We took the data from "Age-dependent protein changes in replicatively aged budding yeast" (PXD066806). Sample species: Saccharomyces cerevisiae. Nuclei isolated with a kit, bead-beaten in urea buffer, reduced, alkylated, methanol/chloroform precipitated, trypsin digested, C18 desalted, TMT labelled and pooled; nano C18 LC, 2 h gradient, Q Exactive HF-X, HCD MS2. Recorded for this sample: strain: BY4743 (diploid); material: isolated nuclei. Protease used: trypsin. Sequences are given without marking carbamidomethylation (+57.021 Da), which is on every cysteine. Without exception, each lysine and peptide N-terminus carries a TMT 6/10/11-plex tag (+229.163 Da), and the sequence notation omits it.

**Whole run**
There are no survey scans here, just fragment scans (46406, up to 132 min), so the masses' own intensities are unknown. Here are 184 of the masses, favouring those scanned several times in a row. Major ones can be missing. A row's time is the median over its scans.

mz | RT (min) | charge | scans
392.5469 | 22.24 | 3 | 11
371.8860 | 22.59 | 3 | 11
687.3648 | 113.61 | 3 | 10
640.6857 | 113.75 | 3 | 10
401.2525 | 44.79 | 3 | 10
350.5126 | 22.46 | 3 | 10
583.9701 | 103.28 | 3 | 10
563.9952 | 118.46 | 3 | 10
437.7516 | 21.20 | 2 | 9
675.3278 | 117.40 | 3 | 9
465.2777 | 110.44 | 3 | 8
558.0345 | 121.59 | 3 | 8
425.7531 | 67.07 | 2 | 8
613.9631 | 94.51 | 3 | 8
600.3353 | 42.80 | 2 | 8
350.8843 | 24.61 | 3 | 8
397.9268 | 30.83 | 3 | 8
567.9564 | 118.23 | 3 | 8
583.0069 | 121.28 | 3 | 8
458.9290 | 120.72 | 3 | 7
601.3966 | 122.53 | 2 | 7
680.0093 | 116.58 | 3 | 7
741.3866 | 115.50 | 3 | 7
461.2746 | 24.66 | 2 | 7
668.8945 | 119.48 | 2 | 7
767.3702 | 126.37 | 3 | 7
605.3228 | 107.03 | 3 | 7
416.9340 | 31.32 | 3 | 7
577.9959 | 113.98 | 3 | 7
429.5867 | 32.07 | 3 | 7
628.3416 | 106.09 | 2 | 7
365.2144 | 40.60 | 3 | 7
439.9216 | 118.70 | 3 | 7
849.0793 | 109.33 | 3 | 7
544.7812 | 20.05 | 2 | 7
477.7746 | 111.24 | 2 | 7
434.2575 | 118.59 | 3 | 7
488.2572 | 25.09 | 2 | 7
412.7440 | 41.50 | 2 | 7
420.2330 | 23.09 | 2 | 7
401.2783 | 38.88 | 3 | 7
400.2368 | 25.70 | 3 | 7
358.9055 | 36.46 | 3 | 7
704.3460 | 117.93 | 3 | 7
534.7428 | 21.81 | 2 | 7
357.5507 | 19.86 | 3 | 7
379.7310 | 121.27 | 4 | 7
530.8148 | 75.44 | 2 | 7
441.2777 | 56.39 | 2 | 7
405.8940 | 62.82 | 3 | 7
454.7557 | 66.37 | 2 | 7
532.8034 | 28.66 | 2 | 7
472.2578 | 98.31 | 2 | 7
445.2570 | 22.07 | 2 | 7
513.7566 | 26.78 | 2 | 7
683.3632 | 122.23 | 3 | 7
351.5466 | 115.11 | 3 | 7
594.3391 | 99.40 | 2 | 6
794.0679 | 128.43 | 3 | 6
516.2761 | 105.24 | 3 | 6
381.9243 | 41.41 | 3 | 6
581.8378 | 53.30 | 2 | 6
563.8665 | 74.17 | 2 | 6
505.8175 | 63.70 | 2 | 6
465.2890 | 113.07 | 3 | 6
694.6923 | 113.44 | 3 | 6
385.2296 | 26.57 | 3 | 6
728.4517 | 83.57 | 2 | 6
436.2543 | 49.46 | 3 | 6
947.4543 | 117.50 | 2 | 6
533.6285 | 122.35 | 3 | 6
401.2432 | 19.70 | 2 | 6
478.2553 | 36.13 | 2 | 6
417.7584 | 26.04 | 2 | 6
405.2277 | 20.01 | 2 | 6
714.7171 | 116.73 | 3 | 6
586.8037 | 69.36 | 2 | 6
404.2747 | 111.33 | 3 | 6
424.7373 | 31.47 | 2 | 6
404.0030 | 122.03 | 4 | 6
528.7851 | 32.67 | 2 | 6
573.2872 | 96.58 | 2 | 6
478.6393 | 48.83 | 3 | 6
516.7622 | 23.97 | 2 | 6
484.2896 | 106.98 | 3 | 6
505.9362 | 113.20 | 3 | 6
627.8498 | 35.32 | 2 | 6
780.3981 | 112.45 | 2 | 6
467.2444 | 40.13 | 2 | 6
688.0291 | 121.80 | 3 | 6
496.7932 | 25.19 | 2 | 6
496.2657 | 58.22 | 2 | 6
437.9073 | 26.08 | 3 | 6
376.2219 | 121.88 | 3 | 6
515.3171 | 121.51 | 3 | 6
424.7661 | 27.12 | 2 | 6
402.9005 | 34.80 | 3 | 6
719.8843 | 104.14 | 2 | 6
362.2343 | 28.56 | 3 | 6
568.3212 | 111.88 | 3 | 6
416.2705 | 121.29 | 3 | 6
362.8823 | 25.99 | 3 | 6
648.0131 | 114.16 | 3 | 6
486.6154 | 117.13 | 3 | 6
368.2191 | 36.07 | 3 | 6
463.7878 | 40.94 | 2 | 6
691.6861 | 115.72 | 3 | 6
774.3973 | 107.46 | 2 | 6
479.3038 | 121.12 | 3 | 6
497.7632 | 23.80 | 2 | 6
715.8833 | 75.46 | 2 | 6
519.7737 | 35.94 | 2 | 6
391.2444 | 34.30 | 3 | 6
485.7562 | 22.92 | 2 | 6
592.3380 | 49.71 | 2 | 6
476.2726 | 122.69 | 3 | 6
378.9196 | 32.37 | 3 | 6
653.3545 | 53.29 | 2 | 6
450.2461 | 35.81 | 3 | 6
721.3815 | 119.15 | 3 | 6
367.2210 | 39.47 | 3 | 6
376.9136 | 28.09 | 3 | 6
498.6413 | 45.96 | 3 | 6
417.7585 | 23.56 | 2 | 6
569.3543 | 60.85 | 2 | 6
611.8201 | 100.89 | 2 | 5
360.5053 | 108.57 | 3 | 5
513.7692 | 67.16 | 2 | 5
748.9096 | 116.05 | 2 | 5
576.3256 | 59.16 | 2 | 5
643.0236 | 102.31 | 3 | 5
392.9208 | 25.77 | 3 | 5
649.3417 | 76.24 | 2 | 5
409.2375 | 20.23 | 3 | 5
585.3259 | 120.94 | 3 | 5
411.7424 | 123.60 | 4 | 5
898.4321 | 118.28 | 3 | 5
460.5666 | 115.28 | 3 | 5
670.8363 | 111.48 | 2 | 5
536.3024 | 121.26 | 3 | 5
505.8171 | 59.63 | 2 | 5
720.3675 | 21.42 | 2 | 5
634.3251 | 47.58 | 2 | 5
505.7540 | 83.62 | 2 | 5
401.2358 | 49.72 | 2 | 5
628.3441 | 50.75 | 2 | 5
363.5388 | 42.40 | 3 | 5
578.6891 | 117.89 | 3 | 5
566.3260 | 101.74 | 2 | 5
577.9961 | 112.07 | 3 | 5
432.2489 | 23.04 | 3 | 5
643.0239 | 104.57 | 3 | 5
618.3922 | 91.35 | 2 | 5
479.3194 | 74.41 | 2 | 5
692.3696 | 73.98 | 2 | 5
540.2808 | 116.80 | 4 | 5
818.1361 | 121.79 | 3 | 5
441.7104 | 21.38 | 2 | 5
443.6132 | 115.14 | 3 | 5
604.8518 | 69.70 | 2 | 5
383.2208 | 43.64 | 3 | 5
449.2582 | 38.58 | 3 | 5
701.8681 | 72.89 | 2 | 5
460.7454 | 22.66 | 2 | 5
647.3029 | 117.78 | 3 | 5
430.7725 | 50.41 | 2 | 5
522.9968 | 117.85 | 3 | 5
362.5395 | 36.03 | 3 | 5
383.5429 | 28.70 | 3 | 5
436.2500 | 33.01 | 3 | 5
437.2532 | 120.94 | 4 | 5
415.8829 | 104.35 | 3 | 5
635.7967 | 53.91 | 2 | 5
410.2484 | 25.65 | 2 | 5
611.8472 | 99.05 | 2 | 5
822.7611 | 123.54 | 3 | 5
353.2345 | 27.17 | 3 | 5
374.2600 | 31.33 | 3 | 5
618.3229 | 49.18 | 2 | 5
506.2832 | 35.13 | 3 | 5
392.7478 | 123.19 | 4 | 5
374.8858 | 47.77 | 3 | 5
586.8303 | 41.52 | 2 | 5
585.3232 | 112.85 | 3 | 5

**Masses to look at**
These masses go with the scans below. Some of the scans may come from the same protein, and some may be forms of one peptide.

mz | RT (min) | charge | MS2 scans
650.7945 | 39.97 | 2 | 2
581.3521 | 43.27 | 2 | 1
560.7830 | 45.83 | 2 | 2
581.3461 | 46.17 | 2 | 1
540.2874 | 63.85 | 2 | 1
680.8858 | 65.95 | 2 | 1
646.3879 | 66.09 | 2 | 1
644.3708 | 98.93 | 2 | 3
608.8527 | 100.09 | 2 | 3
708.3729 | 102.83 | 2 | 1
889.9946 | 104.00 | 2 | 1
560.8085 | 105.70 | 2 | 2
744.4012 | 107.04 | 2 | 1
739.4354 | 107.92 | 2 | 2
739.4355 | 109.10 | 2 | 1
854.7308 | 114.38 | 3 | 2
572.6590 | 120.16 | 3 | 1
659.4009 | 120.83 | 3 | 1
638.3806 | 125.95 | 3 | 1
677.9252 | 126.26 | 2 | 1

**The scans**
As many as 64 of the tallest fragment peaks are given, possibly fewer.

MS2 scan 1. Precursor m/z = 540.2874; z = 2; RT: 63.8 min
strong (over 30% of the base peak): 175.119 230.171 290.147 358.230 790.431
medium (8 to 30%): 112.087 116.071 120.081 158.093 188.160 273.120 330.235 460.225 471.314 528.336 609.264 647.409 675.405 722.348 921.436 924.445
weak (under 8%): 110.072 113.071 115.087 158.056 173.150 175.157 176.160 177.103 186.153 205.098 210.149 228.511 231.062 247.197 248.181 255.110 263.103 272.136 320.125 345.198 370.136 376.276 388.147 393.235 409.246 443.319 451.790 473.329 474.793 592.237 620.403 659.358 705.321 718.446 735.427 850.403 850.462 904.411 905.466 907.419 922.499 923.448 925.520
Labelled peaks: 175.119 is y1 +R, 290.147 is y2 +D, 609.264 is y5 +GFD, 722.348 is y6 +L, 358.230 is b1 +Q, 471.314 is b2 +L, 528.336 is b3 +G, 675.405 is b4 +F, 790.431 is b5 +D, 905.466 is b6 +D, 158.093 is y1-NH3, 272.136 is y2-H2O, 273.120 is y2-NH3, 388.147 is y3-NH3, 592.237 is y5-NH3, 705.321 is y6-NH3, 330.235 is a1, 443.319 is a2, 647.409 is a4, 177.103 is GF-CO internal, 205.098 is GF internal, 231.062 is DD internal, 263.103 is FD internal, 320.125 is GFD internal, 112.087 is imm. R-NH3, 120.081 is imm. F, 230.171 is intact tag
Call: QLGFDDR - 0.99
Protein: Multifunctional protein URA2 (URA2, P07259)

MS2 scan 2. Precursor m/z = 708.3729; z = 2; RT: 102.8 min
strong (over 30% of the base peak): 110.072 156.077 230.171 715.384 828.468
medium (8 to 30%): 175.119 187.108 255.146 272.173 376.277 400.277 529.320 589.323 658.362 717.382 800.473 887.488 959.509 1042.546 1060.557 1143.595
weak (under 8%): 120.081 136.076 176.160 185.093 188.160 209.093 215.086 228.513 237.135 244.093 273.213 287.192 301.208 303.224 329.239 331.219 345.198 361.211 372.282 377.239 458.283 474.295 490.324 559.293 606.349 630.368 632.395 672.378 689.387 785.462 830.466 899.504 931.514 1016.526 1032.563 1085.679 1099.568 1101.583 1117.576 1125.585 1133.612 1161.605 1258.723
Labelled peaks: 187.108 is y2 +PA, 361.211 is b1 +M, 474.295 is b2 +L, 589.323 is b3 +D, 717.382 is b4 +Q, 830.466 is b5 +I, 887.488 is b6 +G, 1101.583 is b8 +VD, 689.387 is a4, 230.171 is intact tag
Call: MLDQIGVDQPA - 0.90
Protein: Multifunctional protein URA2 (URA2, P07259)

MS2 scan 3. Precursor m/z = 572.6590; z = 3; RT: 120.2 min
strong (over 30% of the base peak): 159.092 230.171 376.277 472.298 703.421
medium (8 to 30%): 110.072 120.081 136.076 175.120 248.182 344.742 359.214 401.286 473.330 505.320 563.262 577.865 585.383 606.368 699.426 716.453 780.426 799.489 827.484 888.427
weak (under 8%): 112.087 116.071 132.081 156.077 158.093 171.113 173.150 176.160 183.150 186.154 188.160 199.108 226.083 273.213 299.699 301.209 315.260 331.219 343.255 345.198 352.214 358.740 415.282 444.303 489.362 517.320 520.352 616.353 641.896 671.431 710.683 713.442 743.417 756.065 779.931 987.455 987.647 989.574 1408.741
Labelled peaks: 376.277 is y1 +K, 505.320 is y2 +E, 606.368 is y3 +T, 703.421 is y4 +P, 352.214 is y4^2, 359.214 is b1 +E, 472.298 is b2 +L, 585.383 is b3 +L, 699.426 is b4 +N, 827.484 is b5 +Q, 331.219 is a1, 444.303 is a2, 671.431 is a4, 799.489 is a5, 171.113 is PT-CO internal, 199.108 is PT internal, 159.092 is imm. W, 230.171 is intact tag
Call: ELLNQWPTEK - 0.99
Protein: Multifunctional protein URA2 (URA2, P07259)

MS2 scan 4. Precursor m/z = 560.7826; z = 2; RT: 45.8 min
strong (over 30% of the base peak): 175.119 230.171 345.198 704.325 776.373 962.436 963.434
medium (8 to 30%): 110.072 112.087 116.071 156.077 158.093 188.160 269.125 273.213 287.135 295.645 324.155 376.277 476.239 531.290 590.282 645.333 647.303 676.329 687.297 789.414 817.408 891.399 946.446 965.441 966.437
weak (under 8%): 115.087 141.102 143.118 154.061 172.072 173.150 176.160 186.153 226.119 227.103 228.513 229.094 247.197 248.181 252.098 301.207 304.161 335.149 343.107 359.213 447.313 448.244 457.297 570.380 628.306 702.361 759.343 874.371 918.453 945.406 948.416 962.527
Labelled peaks: 175.119 is y1 +R, 304.161 is y2 +E, 531.290 is y5 +GGI, 645.333 is y6 +N, 776.373 is y7 +M, 345.198 is b1 +D, 476.239 is b2 +M, 590.282 is b3 +N, 647.303 is b4 +G, 704.325 is b5 +G, 817.408 is b6 +I, 946.446 is b7 +E, 158.093 is y1-NH3, 287.135 is y2-NH3, 628.306 is y6-NH3, 759.343 is y7-NH3, 687.297 is b5-NH3, 448.244 is a2, 676.329 is a5, 789.414 is a6, 918.453 is a7, 172.072 is NG internal, 229.094 is NGG internal, 112.087 is imm. R-NH3, 230.171 is intact tag
Call: DMNGGIER - 0.99
Protein: Multifunctional protein URA2 (URA2, P07259)

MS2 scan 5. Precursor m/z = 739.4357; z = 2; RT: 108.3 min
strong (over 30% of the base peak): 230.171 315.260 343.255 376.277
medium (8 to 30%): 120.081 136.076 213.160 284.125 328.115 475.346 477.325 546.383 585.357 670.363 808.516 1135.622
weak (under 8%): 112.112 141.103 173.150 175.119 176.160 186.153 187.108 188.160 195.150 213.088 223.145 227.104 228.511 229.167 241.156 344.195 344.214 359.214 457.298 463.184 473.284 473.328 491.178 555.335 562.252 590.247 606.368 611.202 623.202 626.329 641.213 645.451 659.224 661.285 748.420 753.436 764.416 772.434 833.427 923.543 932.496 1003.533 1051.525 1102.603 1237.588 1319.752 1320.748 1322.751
Labelled peaks: 376.277 is y1 +K, 475.346 is y2 +V, 546.383 is y3 +A, 645.451 is y4 +V, 808.516 is y5 +Y, 923.543 is y6 +D, 1135.622 is y8 +PD, 343.255 is b1 +L, 555.335 is b3 +PD, 670.363 is b4 +D, 833.427 is b5 +Y, 932.496 is b6 +V, 1003.533 is b7 +A, 1102.603 is b8 +V, 315.260 is a1, 213.088 is PD internal, 328.115 is PDD internal, 491.178 is PDDY internal, 590.247 is PDDYV internal, 661.285 is PDDYVA internal, 136.076 is imm. Y, 230.171 is intact tag
Call: LPDDYVAVK - 0.99
Protein: Multifunctional protein URA2 (URA2, P07259)

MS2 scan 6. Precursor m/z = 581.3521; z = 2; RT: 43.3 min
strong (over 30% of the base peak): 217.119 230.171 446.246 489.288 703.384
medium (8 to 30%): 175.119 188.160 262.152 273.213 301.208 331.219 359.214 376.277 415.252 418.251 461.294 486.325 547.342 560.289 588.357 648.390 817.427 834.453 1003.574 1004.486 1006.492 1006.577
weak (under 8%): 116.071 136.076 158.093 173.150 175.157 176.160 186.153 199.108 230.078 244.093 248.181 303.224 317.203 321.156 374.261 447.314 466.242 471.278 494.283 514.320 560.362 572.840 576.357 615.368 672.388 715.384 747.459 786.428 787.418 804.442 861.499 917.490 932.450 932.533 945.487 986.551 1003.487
Labelled peaks: 376.277 is y1 +K, 547.342 is y3 +GN, 648.390 is y4 +T, 747.459 is y5 +V, 861.499 is y6 +N, 301.208 is b1 +A, 415.252 is b2 +N, 514.320 is b3 +V, 615.368 is b4 +T, 672.388 is b5 +G, 786.428 is b6 +N, 273.213 is a1, 486.325 is a3, 572.840 is prec-NH3^2, 230.171 is intact tag
Call: ANVTGNK - 0.99
Protein: Multifunctional protein URA2 (URA2, P07259)

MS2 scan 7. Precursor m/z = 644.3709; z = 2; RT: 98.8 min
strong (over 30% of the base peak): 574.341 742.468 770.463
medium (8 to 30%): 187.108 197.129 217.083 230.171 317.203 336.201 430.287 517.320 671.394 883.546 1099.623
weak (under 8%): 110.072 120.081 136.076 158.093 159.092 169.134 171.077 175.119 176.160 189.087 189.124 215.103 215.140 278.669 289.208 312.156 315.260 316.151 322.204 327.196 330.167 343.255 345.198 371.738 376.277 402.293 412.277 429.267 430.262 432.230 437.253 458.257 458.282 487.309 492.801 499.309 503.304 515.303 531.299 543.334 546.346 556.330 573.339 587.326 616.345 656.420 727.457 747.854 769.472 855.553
Labelled peaks: 189.124 is y2 +VA, 317.203 is b1 +S, 430.287 is b2 +I, 517.320 is b3 +S, 574.341 is b4 +G, 671.394 is b5 +P, 770.463 is b6 +V, 883.546 is b7 +I, 1099.623 is b9 +TD, 412.277 is b2-H2O, 499.309 is b3-H2O, 556.330 is b4-H2O, 289.208 is a1, 402.293 is a2, 546.346 is a4, 742.468 is a6, 855.553 is a7, 169.134 is PV-CO internal, 187.108 is DV-CO internal, 189.087 is TD-CO internal, 197.129 is PV internal, 215.103 is DV internal, 215.140 is IT internal, 217.083 is TD internal, 312.156 is ITD-H2O internal, 316.151 is TDV internal, 330.167 is ITD internal, 230.171 is intact tag
Call: SISGPVITDVA - 0.99
Protein: Multifunctional protein URA2 (URA2, P07259)

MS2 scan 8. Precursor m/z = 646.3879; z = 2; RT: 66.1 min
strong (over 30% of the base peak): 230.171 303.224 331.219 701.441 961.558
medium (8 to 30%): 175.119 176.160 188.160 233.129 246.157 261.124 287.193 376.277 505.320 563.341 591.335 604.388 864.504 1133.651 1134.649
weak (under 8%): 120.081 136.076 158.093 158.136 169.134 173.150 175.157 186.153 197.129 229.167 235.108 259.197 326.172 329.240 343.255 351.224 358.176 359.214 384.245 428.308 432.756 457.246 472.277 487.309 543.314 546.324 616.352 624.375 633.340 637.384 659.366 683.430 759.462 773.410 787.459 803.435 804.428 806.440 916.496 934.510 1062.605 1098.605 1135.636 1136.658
Labelled peaks: 376.277 is y1 +K, 505.320 is y2 +E, 604.388 is y3 +V, 701.441 is y4 +P, 351.224 is y4^2, 864.504 is y5 +Y, 432.756 is y5^2, 961.558 is y6 +P, 331.219 is b1 +T, 591.335 is b3 +PY, 787.459 is b5 +PV, 916.496 is b6 +E, 487.309 is y2-H2O, 683.430 is y4-H2O, 472.277 is y6-H2O^2, 303.224 is a1, 563.341 is a3, 759.462 is a5, 637.384 is prec-H2O^2, 169.134 is PV-CO internal, 197.129 is PV internal, 233.129 is PY-CO internal, 261.124 is PY internal, 326.172 is PVE internal, 358.176 is PYP internal, 457.246 is PYPV internal, 136.076 is imm. Y, 230.171 is intact tag
Call: TPYPVEK - 0.99
Protein: Multifunctional protein URA2 (URA2, P07259)

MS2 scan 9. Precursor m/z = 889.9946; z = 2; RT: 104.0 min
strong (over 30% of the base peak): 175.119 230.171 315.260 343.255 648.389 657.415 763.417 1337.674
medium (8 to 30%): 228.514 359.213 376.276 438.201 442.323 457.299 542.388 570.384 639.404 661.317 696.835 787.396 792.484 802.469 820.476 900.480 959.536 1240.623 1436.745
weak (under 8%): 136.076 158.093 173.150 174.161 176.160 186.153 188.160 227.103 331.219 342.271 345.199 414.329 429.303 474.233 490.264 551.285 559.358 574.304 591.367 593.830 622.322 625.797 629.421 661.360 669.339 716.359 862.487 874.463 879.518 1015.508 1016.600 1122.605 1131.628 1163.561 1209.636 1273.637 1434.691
Labelled peaks: 175.119 is y1 +R, 490.264 is y4 +TVD, 716.359 is y6 +PE, 787.396 is y7 +A, 900.480 is y8 +L, 1015.508 is y9 +D, 1240.623 is y11 +PQ, 1337.674 is y12 +P, 669.339 is y12^2, 1436.745 is y13 +V, 343.255 is b1 +I, 442.323 is b2 +V, 879.518 is b6, 158.093 is y1-NH3, 862.487 is b6-NH3, 315.260 is a1, 414.329 is a2, 438.201 is PPQD internal, 551.285 is PPQDL internal, 622.322 is PPQDLA internal, 230.171 is intact tag
Call: IVPPQDLAPETVDR - 0.99
Protein: Multifunctional protein URA2 (URA2, P07259)

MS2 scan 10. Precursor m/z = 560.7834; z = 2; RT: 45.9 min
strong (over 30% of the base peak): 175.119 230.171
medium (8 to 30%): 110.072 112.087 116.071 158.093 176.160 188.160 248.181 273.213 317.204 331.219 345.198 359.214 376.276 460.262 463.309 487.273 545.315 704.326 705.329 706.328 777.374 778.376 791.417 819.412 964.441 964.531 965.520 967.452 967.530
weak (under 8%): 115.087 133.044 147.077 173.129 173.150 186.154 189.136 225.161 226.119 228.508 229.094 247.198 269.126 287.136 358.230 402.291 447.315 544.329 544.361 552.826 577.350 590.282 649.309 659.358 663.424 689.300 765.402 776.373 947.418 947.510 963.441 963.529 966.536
The same precursor as scan 4 and at about the same time. Recurring here: scan 4's b1, b3, b5, y1 and y7.
Labelled peaks: 175.119 is y1 +R, 776.373 is y7, 345.198 is b1 +D, 590.282 is b3 +MN, 704.326 is b5 +GG, 158.093 is y1-NH3, 287.136 is y2-NH3, 317.204 is a1, 112.087 is imm. R-NH3, 230.171 is intact tag
Call: DMNGGIER - 0.90
Protein: Multifunctional protein URA2 (URA2, P07259)

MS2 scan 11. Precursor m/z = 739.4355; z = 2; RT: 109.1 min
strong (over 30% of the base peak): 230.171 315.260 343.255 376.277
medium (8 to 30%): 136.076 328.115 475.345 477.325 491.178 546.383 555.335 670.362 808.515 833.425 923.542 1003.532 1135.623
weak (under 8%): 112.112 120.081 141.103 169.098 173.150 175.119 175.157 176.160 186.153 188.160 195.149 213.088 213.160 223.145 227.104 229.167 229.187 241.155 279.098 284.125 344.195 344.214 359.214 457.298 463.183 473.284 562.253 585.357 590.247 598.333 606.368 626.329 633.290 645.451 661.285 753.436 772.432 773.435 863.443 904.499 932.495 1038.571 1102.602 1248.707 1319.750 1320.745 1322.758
The same precursor as scan 5. Shared peaks include scan 5's b8, y1, y2, y3, y4, y5, y6 and y8.
Labelled peaks: 376.277 is y1 +K, 475.345 is y2 +V, 546.383 is y3 +A, 645.451 is y4 +V, 808.515 is y5 +Y, 923.542 is y6 +D, 1038.571 is y7 +D, 1135.623 is y8 +P, 343.255 is b1 +L, 555.335 is b3 +PD, 670.362 is b4 +D, 833.425 is b5 +Y, 932.495 is b6 +V, 1003.532 is b7 +A, 1102.602 is b8 +V, 315.260 is a1, 904.499 is a6, 213.088 is PD internal, 279.098 is DY internal, 328.115 is PDD internal, 491.178 is PDDY internal, 590.247 is PDDYV internal, 661.285 is PDDYVA internal, 136.076 is imm. Y, 230.171 is intact tag
Call: LPDDYVAVK - 0.99
Protein: Multifunctional protein URA2 (URA2, P07259)

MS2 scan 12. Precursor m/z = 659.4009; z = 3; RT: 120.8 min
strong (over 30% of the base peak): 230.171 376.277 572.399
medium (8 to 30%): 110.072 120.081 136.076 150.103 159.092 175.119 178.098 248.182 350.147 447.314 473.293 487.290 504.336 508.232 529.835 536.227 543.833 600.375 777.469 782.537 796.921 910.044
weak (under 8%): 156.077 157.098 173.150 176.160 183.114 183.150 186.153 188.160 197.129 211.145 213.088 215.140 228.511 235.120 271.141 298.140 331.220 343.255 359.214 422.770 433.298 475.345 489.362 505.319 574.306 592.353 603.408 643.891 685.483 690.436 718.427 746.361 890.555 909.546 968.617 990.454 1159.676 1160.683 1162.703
Labelled peaks: 376.277 is y1 +K, 504.336 is y2 +Q, 603.408 is y3 +V, 690.436 is y4 +S, 777.469 is y5 +S, 890.555 is y6 +L, 359.214 is b1 +E, 422.770 is b3^2 +KQ, 487.290 is b4^2 +E, 543.833 is b5^2 +L, 600.375 is b6^2 +L, 643.891 is b7^2 +S, 331.220 is a1, 230.171 is intact tag
Call: EKQELLSSVQK - 0.99
Protein: Multifunctional protein URA2 (URA2, P07259)

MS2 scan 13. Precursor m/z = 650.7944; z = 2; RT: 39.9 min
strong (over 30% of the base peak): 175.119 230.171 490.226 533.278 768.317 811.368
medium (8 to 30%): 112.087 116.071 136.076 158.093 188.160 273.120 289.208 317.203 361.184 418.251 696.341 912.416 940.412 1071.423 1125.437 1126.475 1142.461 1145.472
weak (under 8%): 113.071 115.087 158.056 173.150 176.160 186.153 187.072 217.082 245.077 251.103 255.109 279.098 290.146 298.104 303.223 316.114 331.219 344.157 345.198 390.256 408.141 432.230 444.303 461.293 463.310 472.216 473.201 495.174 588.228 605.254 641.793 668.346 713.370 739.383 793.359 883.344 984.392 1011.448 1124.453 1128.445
Labelled peaks: 175.119 is y1 +R, 290.146 is y2 +D, 361.184 is y3 +A, 490.226 is y4 +E, 605.254 is y5 +D, 768.317 is y6 +Y, 883.344 is y7 +D, 984.392 is y8 +T, 317.203 is b1 +S, 418.251 is b2 +T, 533.278 is b3 +D, 696.341 is b4 +Y, 811.368 is b5 +D, 940.412 is b6 +E, 1011.448 is b7 +A, 1126.475 is b8 +D, 158.093 is y1-NH3, 273.120 is y2-NH3, 344.157 is y3-NH3, 472.216 is y4-H2O, 473.201 is y4-NH3, 588.228 is y5-NH3, 793.359 is b5-H2O, 289.208 is a1, 390.256 is a2, 668.346 is a4, 912.416 is a6, 641.793 is prec-H2O^2, 187.072 is AD internal, 217.082 is TD internal, 245.077 is DE internal, 251.103 is DY-CO internal, 279.098 is DY internal, 298.104 is DEA-H2O internal, 316.114 is DEA internal, 408.141 is YDE internal, 495.174 is TDYD internal, 112.087 is imm. R-NH3, 136.076 is imm. Y, 230.171 is intact tag
Call: STDYDEADR - 0.99
Protein: Multifunctional protein URA2 (URA2, P07259)

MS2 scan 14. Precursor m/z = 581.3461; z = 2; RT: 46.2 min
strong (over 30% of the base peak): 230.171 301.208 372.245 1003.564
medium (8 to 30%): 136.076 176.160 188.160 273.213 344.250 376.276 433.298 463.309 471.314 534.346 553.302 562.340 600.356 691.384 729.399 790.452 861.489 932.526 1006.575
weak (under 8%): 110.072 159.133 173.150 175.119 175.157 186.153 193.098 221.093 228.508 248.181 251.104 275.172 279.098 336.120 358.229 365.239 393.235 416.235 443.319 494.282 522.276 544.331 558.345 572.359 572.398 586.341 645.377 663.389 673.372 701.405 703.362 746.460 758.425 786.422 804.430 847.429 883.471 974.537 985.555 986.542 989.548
Labelled peaks: 376.276 is y1 +K, 433.298 is y2 +G, 562.340 is y3 +E, 691.384 is y4 +E, 790.452 is y5 +V, 861.489 is y6 +A, 301.208 is b1 +A, 372.245 is b2 +A, 471.314 is b3 +V, 600.356 is b4 +E, 729.399 is b5 +E, 786.422 is b6 +G, 544.331 is y3-H2O, 673.372 is y4-H2O, 273.213 is a1, 344.250 is a2, 443.319 is a3, 572.359 is a4, 701.405 is a5, 758.425 is a6, 230.171 is intact tag
Call: AAVEEGK - 0.99
Protein: Multifunctional protein URA2 (URA2, P07259)

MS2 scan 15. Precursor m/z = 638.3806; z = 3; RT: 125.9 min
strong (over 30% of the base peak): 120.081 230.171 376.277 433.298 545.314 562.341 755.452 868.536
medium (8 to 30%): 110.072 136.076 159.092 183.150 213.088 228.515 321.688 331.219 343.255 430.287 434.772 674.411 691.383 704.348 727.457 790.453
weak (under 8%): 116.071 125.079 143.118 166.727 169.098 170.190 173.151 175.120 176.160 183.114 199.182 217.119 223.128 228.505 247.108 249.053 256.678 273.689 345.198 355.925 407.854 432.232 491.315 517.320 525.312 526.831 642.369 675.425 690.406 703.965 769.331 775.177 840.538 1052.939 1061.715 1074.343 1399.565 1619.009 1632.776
Compared with scan 14, the neutral mass is about 751.44 Da heavier. Recurring here: that scan's y1, y2, y3, y4 and y5.
Labelled peaks: 376.277 is y1 +K, 433.298 is y2 +G, 562.341 is y3 +E, 691.383 is y4 +E, 790.453 is y5 +V, 345.198 is b1 +D, 432.232 is b2 +S, 545.314 is b3 +L, 642.369 is b4 +P, 755.452 is b5 +L, 868.536 is b6 +L, 517.320 is a3, 727.457 is a5, 840.538 is a6, 230.171 is intact tag
Call: DSLPLLLAAVEEGK - 0.99
Protein: Multifunctional protein URA2 (URA2, P07259)

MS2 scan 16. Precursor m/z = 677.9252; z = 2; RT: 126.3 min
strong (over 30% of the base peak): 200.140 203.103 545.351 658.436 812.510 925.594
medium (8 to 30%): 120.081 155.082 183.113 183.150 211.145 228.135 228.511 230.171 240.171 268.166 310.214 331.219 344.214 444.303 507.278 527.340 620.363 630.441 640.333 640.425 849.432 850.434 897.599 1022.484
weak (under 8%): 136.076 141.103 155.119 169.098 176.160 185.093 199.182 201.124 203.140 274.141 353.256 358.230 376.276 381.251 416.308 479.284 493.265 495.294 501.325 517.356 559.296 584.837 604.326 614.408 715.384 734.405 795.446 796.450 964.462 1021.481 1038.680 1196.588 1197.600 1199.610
Labelled peaks: 203.140 is y2 +IA, 331.219 is b1 +T, 444.303 is b2 +I, 545.351 is b3 +T, 658.436 is b4 +L, 812.510 is b6 +PG, 925.594 is b7 +L, 1038.680 is b8 +I, 527.340 is b3-H2O, 640.425 is b4-H2O, 416.308 is a2, 517.356 is a3, 630.441 is a4, 897.599 is a7, 155.082 is PG internal, 183.150 is LP-CO internal, 200.140 is IN-CO internal, 211.145 is LP internal, 228.135 is IN internal, 268.166 is LPG internal, 381.251 is LPGL internal, 495.294 is PGLIN internal, 230.171 is intact tag
Call: TITLPGLINIA - 0.99
Protein: Multifunctional protein URA2 (URA2, P07259)

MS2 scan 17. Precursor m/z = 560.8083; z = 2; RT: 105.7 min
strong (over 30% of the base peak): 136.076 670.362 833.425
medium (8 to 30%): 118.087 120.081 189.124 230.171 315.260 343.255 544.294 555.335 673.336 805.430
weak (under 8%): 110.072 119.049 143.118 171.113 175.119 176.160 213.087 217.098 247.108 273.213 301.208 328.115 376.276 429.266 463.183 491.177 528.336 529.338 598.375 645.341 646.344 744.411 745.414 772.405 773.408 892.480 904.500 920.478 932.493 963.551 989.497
Relative to scan 11, this peptide measures about 357.25 Da lighter. Recurring here: that scan's b1, b3, b4, b5 and b6. Shifted by that mass: that scan's y2 to 118.087 (y1 here), y3 to 189.124 (y2 here).
Labelled peaks: 118.087 is y1 +V, 189.124 is y2 +A, 343.255 is b1 +L, 555.335 is b3 +PD, 670.362 is b4 +D, 833.425 is b5 +Y, 932.493 is b6 +V, 171.113 is y2-H2O, 315.260 is a1, 805.430 is a5, 904.500 is a6, 213.087 is PD internal, 328.115 is PDD internal, 491.177 is PDDY internal, 136.076 is imm. Y, 230.171 is intact tag
Call: LPDDYVAV - 0.99
Protein: Multifunctional protein URA2 (URA2, P07259)

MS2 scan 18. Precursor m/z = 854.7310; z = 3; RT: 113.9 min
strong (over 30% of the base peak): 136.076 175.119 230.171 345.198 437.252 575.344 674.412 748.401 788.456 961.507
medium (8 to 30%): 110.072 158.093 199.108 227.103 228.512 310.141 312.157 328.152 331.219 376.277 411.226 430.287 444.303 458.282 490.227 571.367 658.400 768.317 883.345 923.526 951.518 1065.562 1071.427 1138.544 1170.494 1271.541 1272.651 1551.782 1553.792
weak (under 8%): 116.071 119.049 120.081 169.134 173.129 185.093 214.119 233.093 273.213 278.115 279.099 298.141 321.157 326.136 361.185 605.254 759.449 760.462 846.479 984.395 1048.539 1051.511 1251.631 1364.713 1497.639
Relative to scan 13, this peptide measures about 1261.60 Da heavier. Shared peaks include scan 13's y1, y3, y4, y5, y6, y7 and y8.
Labelled peaks: 175.119 is y1 +R, 361.185 is y3 +AD, 490.227 is y4 +E, 605.254 is y5 +D, 768.317 is y6 +Y, 883.345 is y7 +D, 984.395 is y8 +T, 1071.427 is y9 +S, 1170.494 is y10 +V, 1271.541 is y11 +T, 1497.639 is y13 +PE, 331.219 is b1 +T, 444.303 is b2 +I, 575.344 is b3 +M, 674.412 is b4 +V, 788.456 is b5 +N, 951.518 is b6 +Y, 1065.562 is b7 +N, 158.093 is y1-NH3, 1048.539 is b7-NH3, 760.462 is a5, 923.526 is a6, 199.108 is PE-CO internal, 214.119 is VN internal, 227.103 is PE internal, 278.115 is NY internal, 279.099 is DY internal, 310.141 is PET-H2O internal, 328.152 is PET internal, 136.076 is imm. Y, 230.171 is intact tag
Call: TIMVNYNPETVSTDYDEADR - 0.99
Protein: Multifunctional protein URA2 (URA2, P07259)
Apparently also in the isolation window: DILSTSDPVDVYR, charge 2, m/z 854.95; its peaks: 437.252 is y3, 458.282 is b2, 571.367 is b3, 658.400 is b4, 748.401 is y6, 759.449 is b5, 846.479 is b6, 961.507 is b7, 1051.511 is y9, 1138.544 is y10, 1251.631 is y11, 1272.651 is b10, 1364.713 is y12

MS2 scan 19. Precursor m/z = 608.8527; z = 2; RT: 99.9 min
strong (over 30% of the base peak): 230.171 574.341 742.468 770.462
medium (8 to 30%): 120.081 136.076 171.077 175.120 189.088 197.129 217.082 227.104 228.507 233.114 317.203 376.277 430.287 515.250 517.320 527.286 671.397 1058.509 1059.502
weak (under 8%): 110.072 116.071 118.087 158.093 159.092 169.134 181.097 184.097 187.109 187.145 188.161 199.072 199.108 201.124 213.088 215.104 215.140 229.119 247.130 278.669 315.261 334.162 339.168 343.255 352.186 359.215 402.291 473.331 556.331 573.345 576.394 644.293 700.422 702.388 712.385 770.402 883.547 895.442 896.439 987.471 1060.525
Against scan 7, the neutral mass is about 71.04 Da lighter. Shared peaks include scan 7's b1, b2, b3, b4, b5, b6 and b7. Shifted by that mass: that scan's y2 to 118.087 (y1 here).
Labelled peaks: 118.087 is y1 +V, 233.114 is y2 +D, 334.162 is y3 +T, 317.203 is b1 +S, 430.287 is b2 +I, 517.320 is b3 +S, 574.341 is b4 +G, 671.397 is b5 +P, 770.462 is b6 +V, 883.547 is b7 +I, 215.104 is y2-H2O, 556.331 is b4-H2O, 402.291 is a2, 742.468 is a6, 230.171 is intact tag
Call: SISGPVITDV - 0.99
Protein: Multifunctional protein URA2 (URA2, P07259)

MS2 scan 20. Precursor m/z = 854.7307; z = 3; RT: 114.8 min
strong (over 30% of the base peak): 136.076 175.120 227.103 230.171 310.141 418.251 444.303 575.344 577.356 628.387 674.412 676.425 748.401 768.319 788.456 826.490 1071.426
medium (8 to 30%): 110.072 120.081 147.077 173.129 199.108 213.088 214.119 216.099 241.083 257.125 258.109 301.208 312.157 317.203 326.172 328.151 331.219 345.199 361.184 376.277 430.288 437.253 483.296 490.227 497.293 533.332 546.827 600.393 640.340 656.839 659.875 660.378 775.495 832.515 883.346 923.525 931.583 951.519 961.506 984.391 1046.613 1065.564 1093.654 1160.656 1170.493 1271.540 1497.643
Same precursor as scan 18. The peaks in common include that scan's y4, y6, y7, y8, y9, y10, y11 and y13.
Labelled peaks: 175.120 is y1 +R, 361.184 is y3 +AD, 490.227 is y4 +E, 768.319 is y6 +YD, 883.346 is y7 +D, 984.391 is y8 +T, 1071.426 is y9 +S, 1170.493 is y10 +V, 1271.540 is y11 +T, 1497.643 is y13 +PE, 331.219 is b1 +T, 444.303 is b2 +I, 575.344 is b3 +M, 674.412 is b4 +V, 788.456 is b5 +N, 951.519 is b6 +Y, 1065.564 is b7 +N, 923.525 is a6, 310.141 is PET-H2O internal, 328.151 is PET internal, 136.076 is imm. Y, 230.171 is intact tag
Call: TIMVNYNPETVSTDYDEADR - 0.99
Protein: Multifunctional protein URA2 (URA2, P07259)

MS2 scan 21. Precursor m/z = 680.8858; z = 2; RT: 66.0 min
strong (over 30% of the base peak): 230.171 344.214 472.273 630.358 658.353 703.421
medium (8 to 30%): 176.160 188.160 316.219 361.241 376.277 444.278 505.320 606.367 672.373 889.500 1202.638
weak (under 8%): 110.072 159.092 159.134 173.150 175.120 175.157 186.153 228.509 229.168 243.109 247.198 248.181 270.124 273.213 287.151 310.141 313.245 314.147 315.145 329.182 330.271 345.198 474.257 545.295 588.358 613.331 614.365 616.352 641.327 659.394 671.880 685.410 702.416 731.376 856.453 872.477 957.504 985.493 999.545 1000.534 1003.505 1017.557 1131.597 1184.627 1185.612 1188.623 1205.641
Compared with scan 3, this peptide measures about 355.20 Da lighter. The peaks in common include that scan's y1, y2, y3 and y4.
Labelled peaks: 376.277 is y1 +K, 505.320 is y2 +E, 606.367 is y3 +T, 703.421 is y4 +P, 889.500 is y5 +W, 1017.557 is y6 +Q, 344.214 is b1 +N, 472.273 is b2 +Q, 658.353 is b3 +W, 856.453 is b5 +PT, 985.493 is b6 +E, 588.358 is y3-H2O, 685.410 is y4-H2O, 872.477 is y5-NH3, 999.545 is y6-H2O, 1000.534 is y6-NH3, 641.327 is b3-NH3, 316.219 is a1, 444.278 is a2, 630.358 is a3, 957.504 is a6, 671.880 is prec-H2O^2, 672.373 is prec-NH3^2, 287.151 is QW-CO internal, 315.145 is QW internal, 159.092 is imm. W, 230.171 is intact tag
Call: NQWPTEK - 0.99
Protein: Multifunctional protein URA2 (URA2, P07259)

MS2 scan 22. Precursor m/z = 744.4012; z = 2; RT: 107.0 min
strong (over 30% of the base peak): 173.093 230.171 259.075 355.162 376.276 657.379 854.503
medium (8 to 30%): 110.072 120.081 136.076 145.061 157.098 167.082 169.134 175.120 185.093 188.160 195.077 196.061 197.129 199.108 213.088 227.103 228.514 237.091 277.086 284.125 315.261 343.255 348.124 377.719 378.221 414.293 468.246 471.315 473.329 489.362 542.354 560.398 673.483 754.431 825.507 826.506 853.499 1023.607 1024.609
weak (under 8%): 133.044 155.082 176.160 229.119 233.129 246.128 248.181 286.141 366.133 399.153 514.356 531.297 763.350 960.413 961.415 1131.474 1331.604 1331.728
Labelled peaks: 237.091 is y2 +M[Oxidation]A, 366.133 is y3 +E, 343.255 is b1 +L, 414.293 is b2 +A, 471.315 is b3 +G, 542.354 is b4 +A, 657.379 is b5 +D, 754.431 is b6 +P, 853.499 is b7 +V, 1023.607 is b9 +LG, 173.093 is y2-CH4SO, 348.124 is y3-H2O, 315.261 is a1, 514.356 is a4, 825.507 is a7, 284.125 is ADP internal, 286.141 is GVE internal, 230.171 is intact tag
Call: LAGADPVLGVEM[Oxidation]A - 0.99
Protein: Multifunctional protein URA2 (URA2, P07259)

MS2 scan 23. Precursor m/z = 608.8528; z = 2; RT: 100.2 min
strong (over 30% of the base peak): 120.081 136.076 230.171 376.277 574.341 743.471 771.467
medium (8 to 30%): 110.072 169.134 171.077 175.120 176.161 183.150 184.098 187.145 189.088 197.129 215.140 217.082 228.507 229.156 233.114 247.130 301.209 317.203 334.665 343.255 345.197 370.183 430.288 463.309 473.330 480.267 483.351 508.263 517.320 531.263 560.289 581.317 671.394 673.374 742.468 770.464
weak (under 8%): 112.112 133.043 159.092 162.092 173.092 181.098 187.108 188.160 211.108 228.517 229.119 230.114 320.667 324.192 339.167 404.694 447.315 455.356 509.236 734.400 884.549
The same precursor as scan 19 and at about the same time. Recurring here: scan 19's b1, b2, b3, b4, b5, b6 and y2.
Labelled peaks: 233.114 is y2 +DV, 317.203 is b1 +S, 430.288 is b2 +I, 517.320 is b3 +S, 574.341 is b4 +G, 671.394 is b5 +P, 770.464 is b6 +V, 742.468 is a6, 230.171 is intact tag
Call: SISGPVITDV - 0.85
Protein: Multifunctional protein URA2 (URA2, P07259)

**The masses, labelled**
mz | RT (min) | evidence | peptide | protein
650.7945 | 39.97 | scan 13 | STDYDEADR | URA2
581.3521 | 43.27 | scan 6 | ANVTGNK | URA2
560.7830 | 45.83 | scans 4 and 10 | DMNGGIER | URA2
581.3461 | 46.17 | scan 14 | AAVEEGK | URA2
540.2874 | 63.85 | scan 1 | QLGFDDR | URA2
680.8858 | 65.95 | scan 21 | NQWPTEK | URA2
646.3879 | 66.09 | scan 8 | TPYPVEK | URA2
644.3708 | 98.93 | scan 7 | SISGPVITDVA | URA2
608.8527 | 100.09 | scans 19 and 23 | SISGPVITDV | URA2
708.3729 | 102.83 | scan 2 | MLDQIGVDQPA | URA2
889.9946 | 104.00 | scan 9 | IVPPQDLAPETVDR | URA2
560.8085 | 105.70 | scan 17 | LPDDYVAV | URA2
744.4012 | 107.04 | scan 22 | LAGADPVLGVEM[Oxidation]A | URA2
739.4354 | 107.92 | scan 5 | LPDDYVAVK | URA2
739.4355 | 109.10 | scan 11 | LPDDYVAVK | URA2
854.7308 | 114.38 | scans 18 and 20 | TIMVNYNPETVSTDYDEADR | URA2
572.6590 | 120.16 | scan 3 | ELLNQWPTEK | URA2
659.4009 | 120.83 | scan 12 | EKQELLSSVQK | URA2
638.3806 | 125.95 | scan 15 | DSLPLLLAAVEEGK | URA2
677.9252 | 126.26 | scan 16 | TITLPGLINIA | URA2

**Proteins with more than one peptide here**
- Scans 1, 2, 3, 4, 5, 6, 7, 8, 9, 10, 11, 12, 13, 14, 15, 16, 17, 18, 19, 20, 21, 22 and 23: 19 peptides of Multifunctional protein URA2 (URA2, P07259). These scans cover residues 915-921, 1016-1035, 1101-1111, 1215-1228, 1295-1310, 1319-1331, 1372-1382, 1504-1514, 1551-1561, 1618-1627, 1727-1733, 1742-1755 and 1802-1809 of its 2214 residues.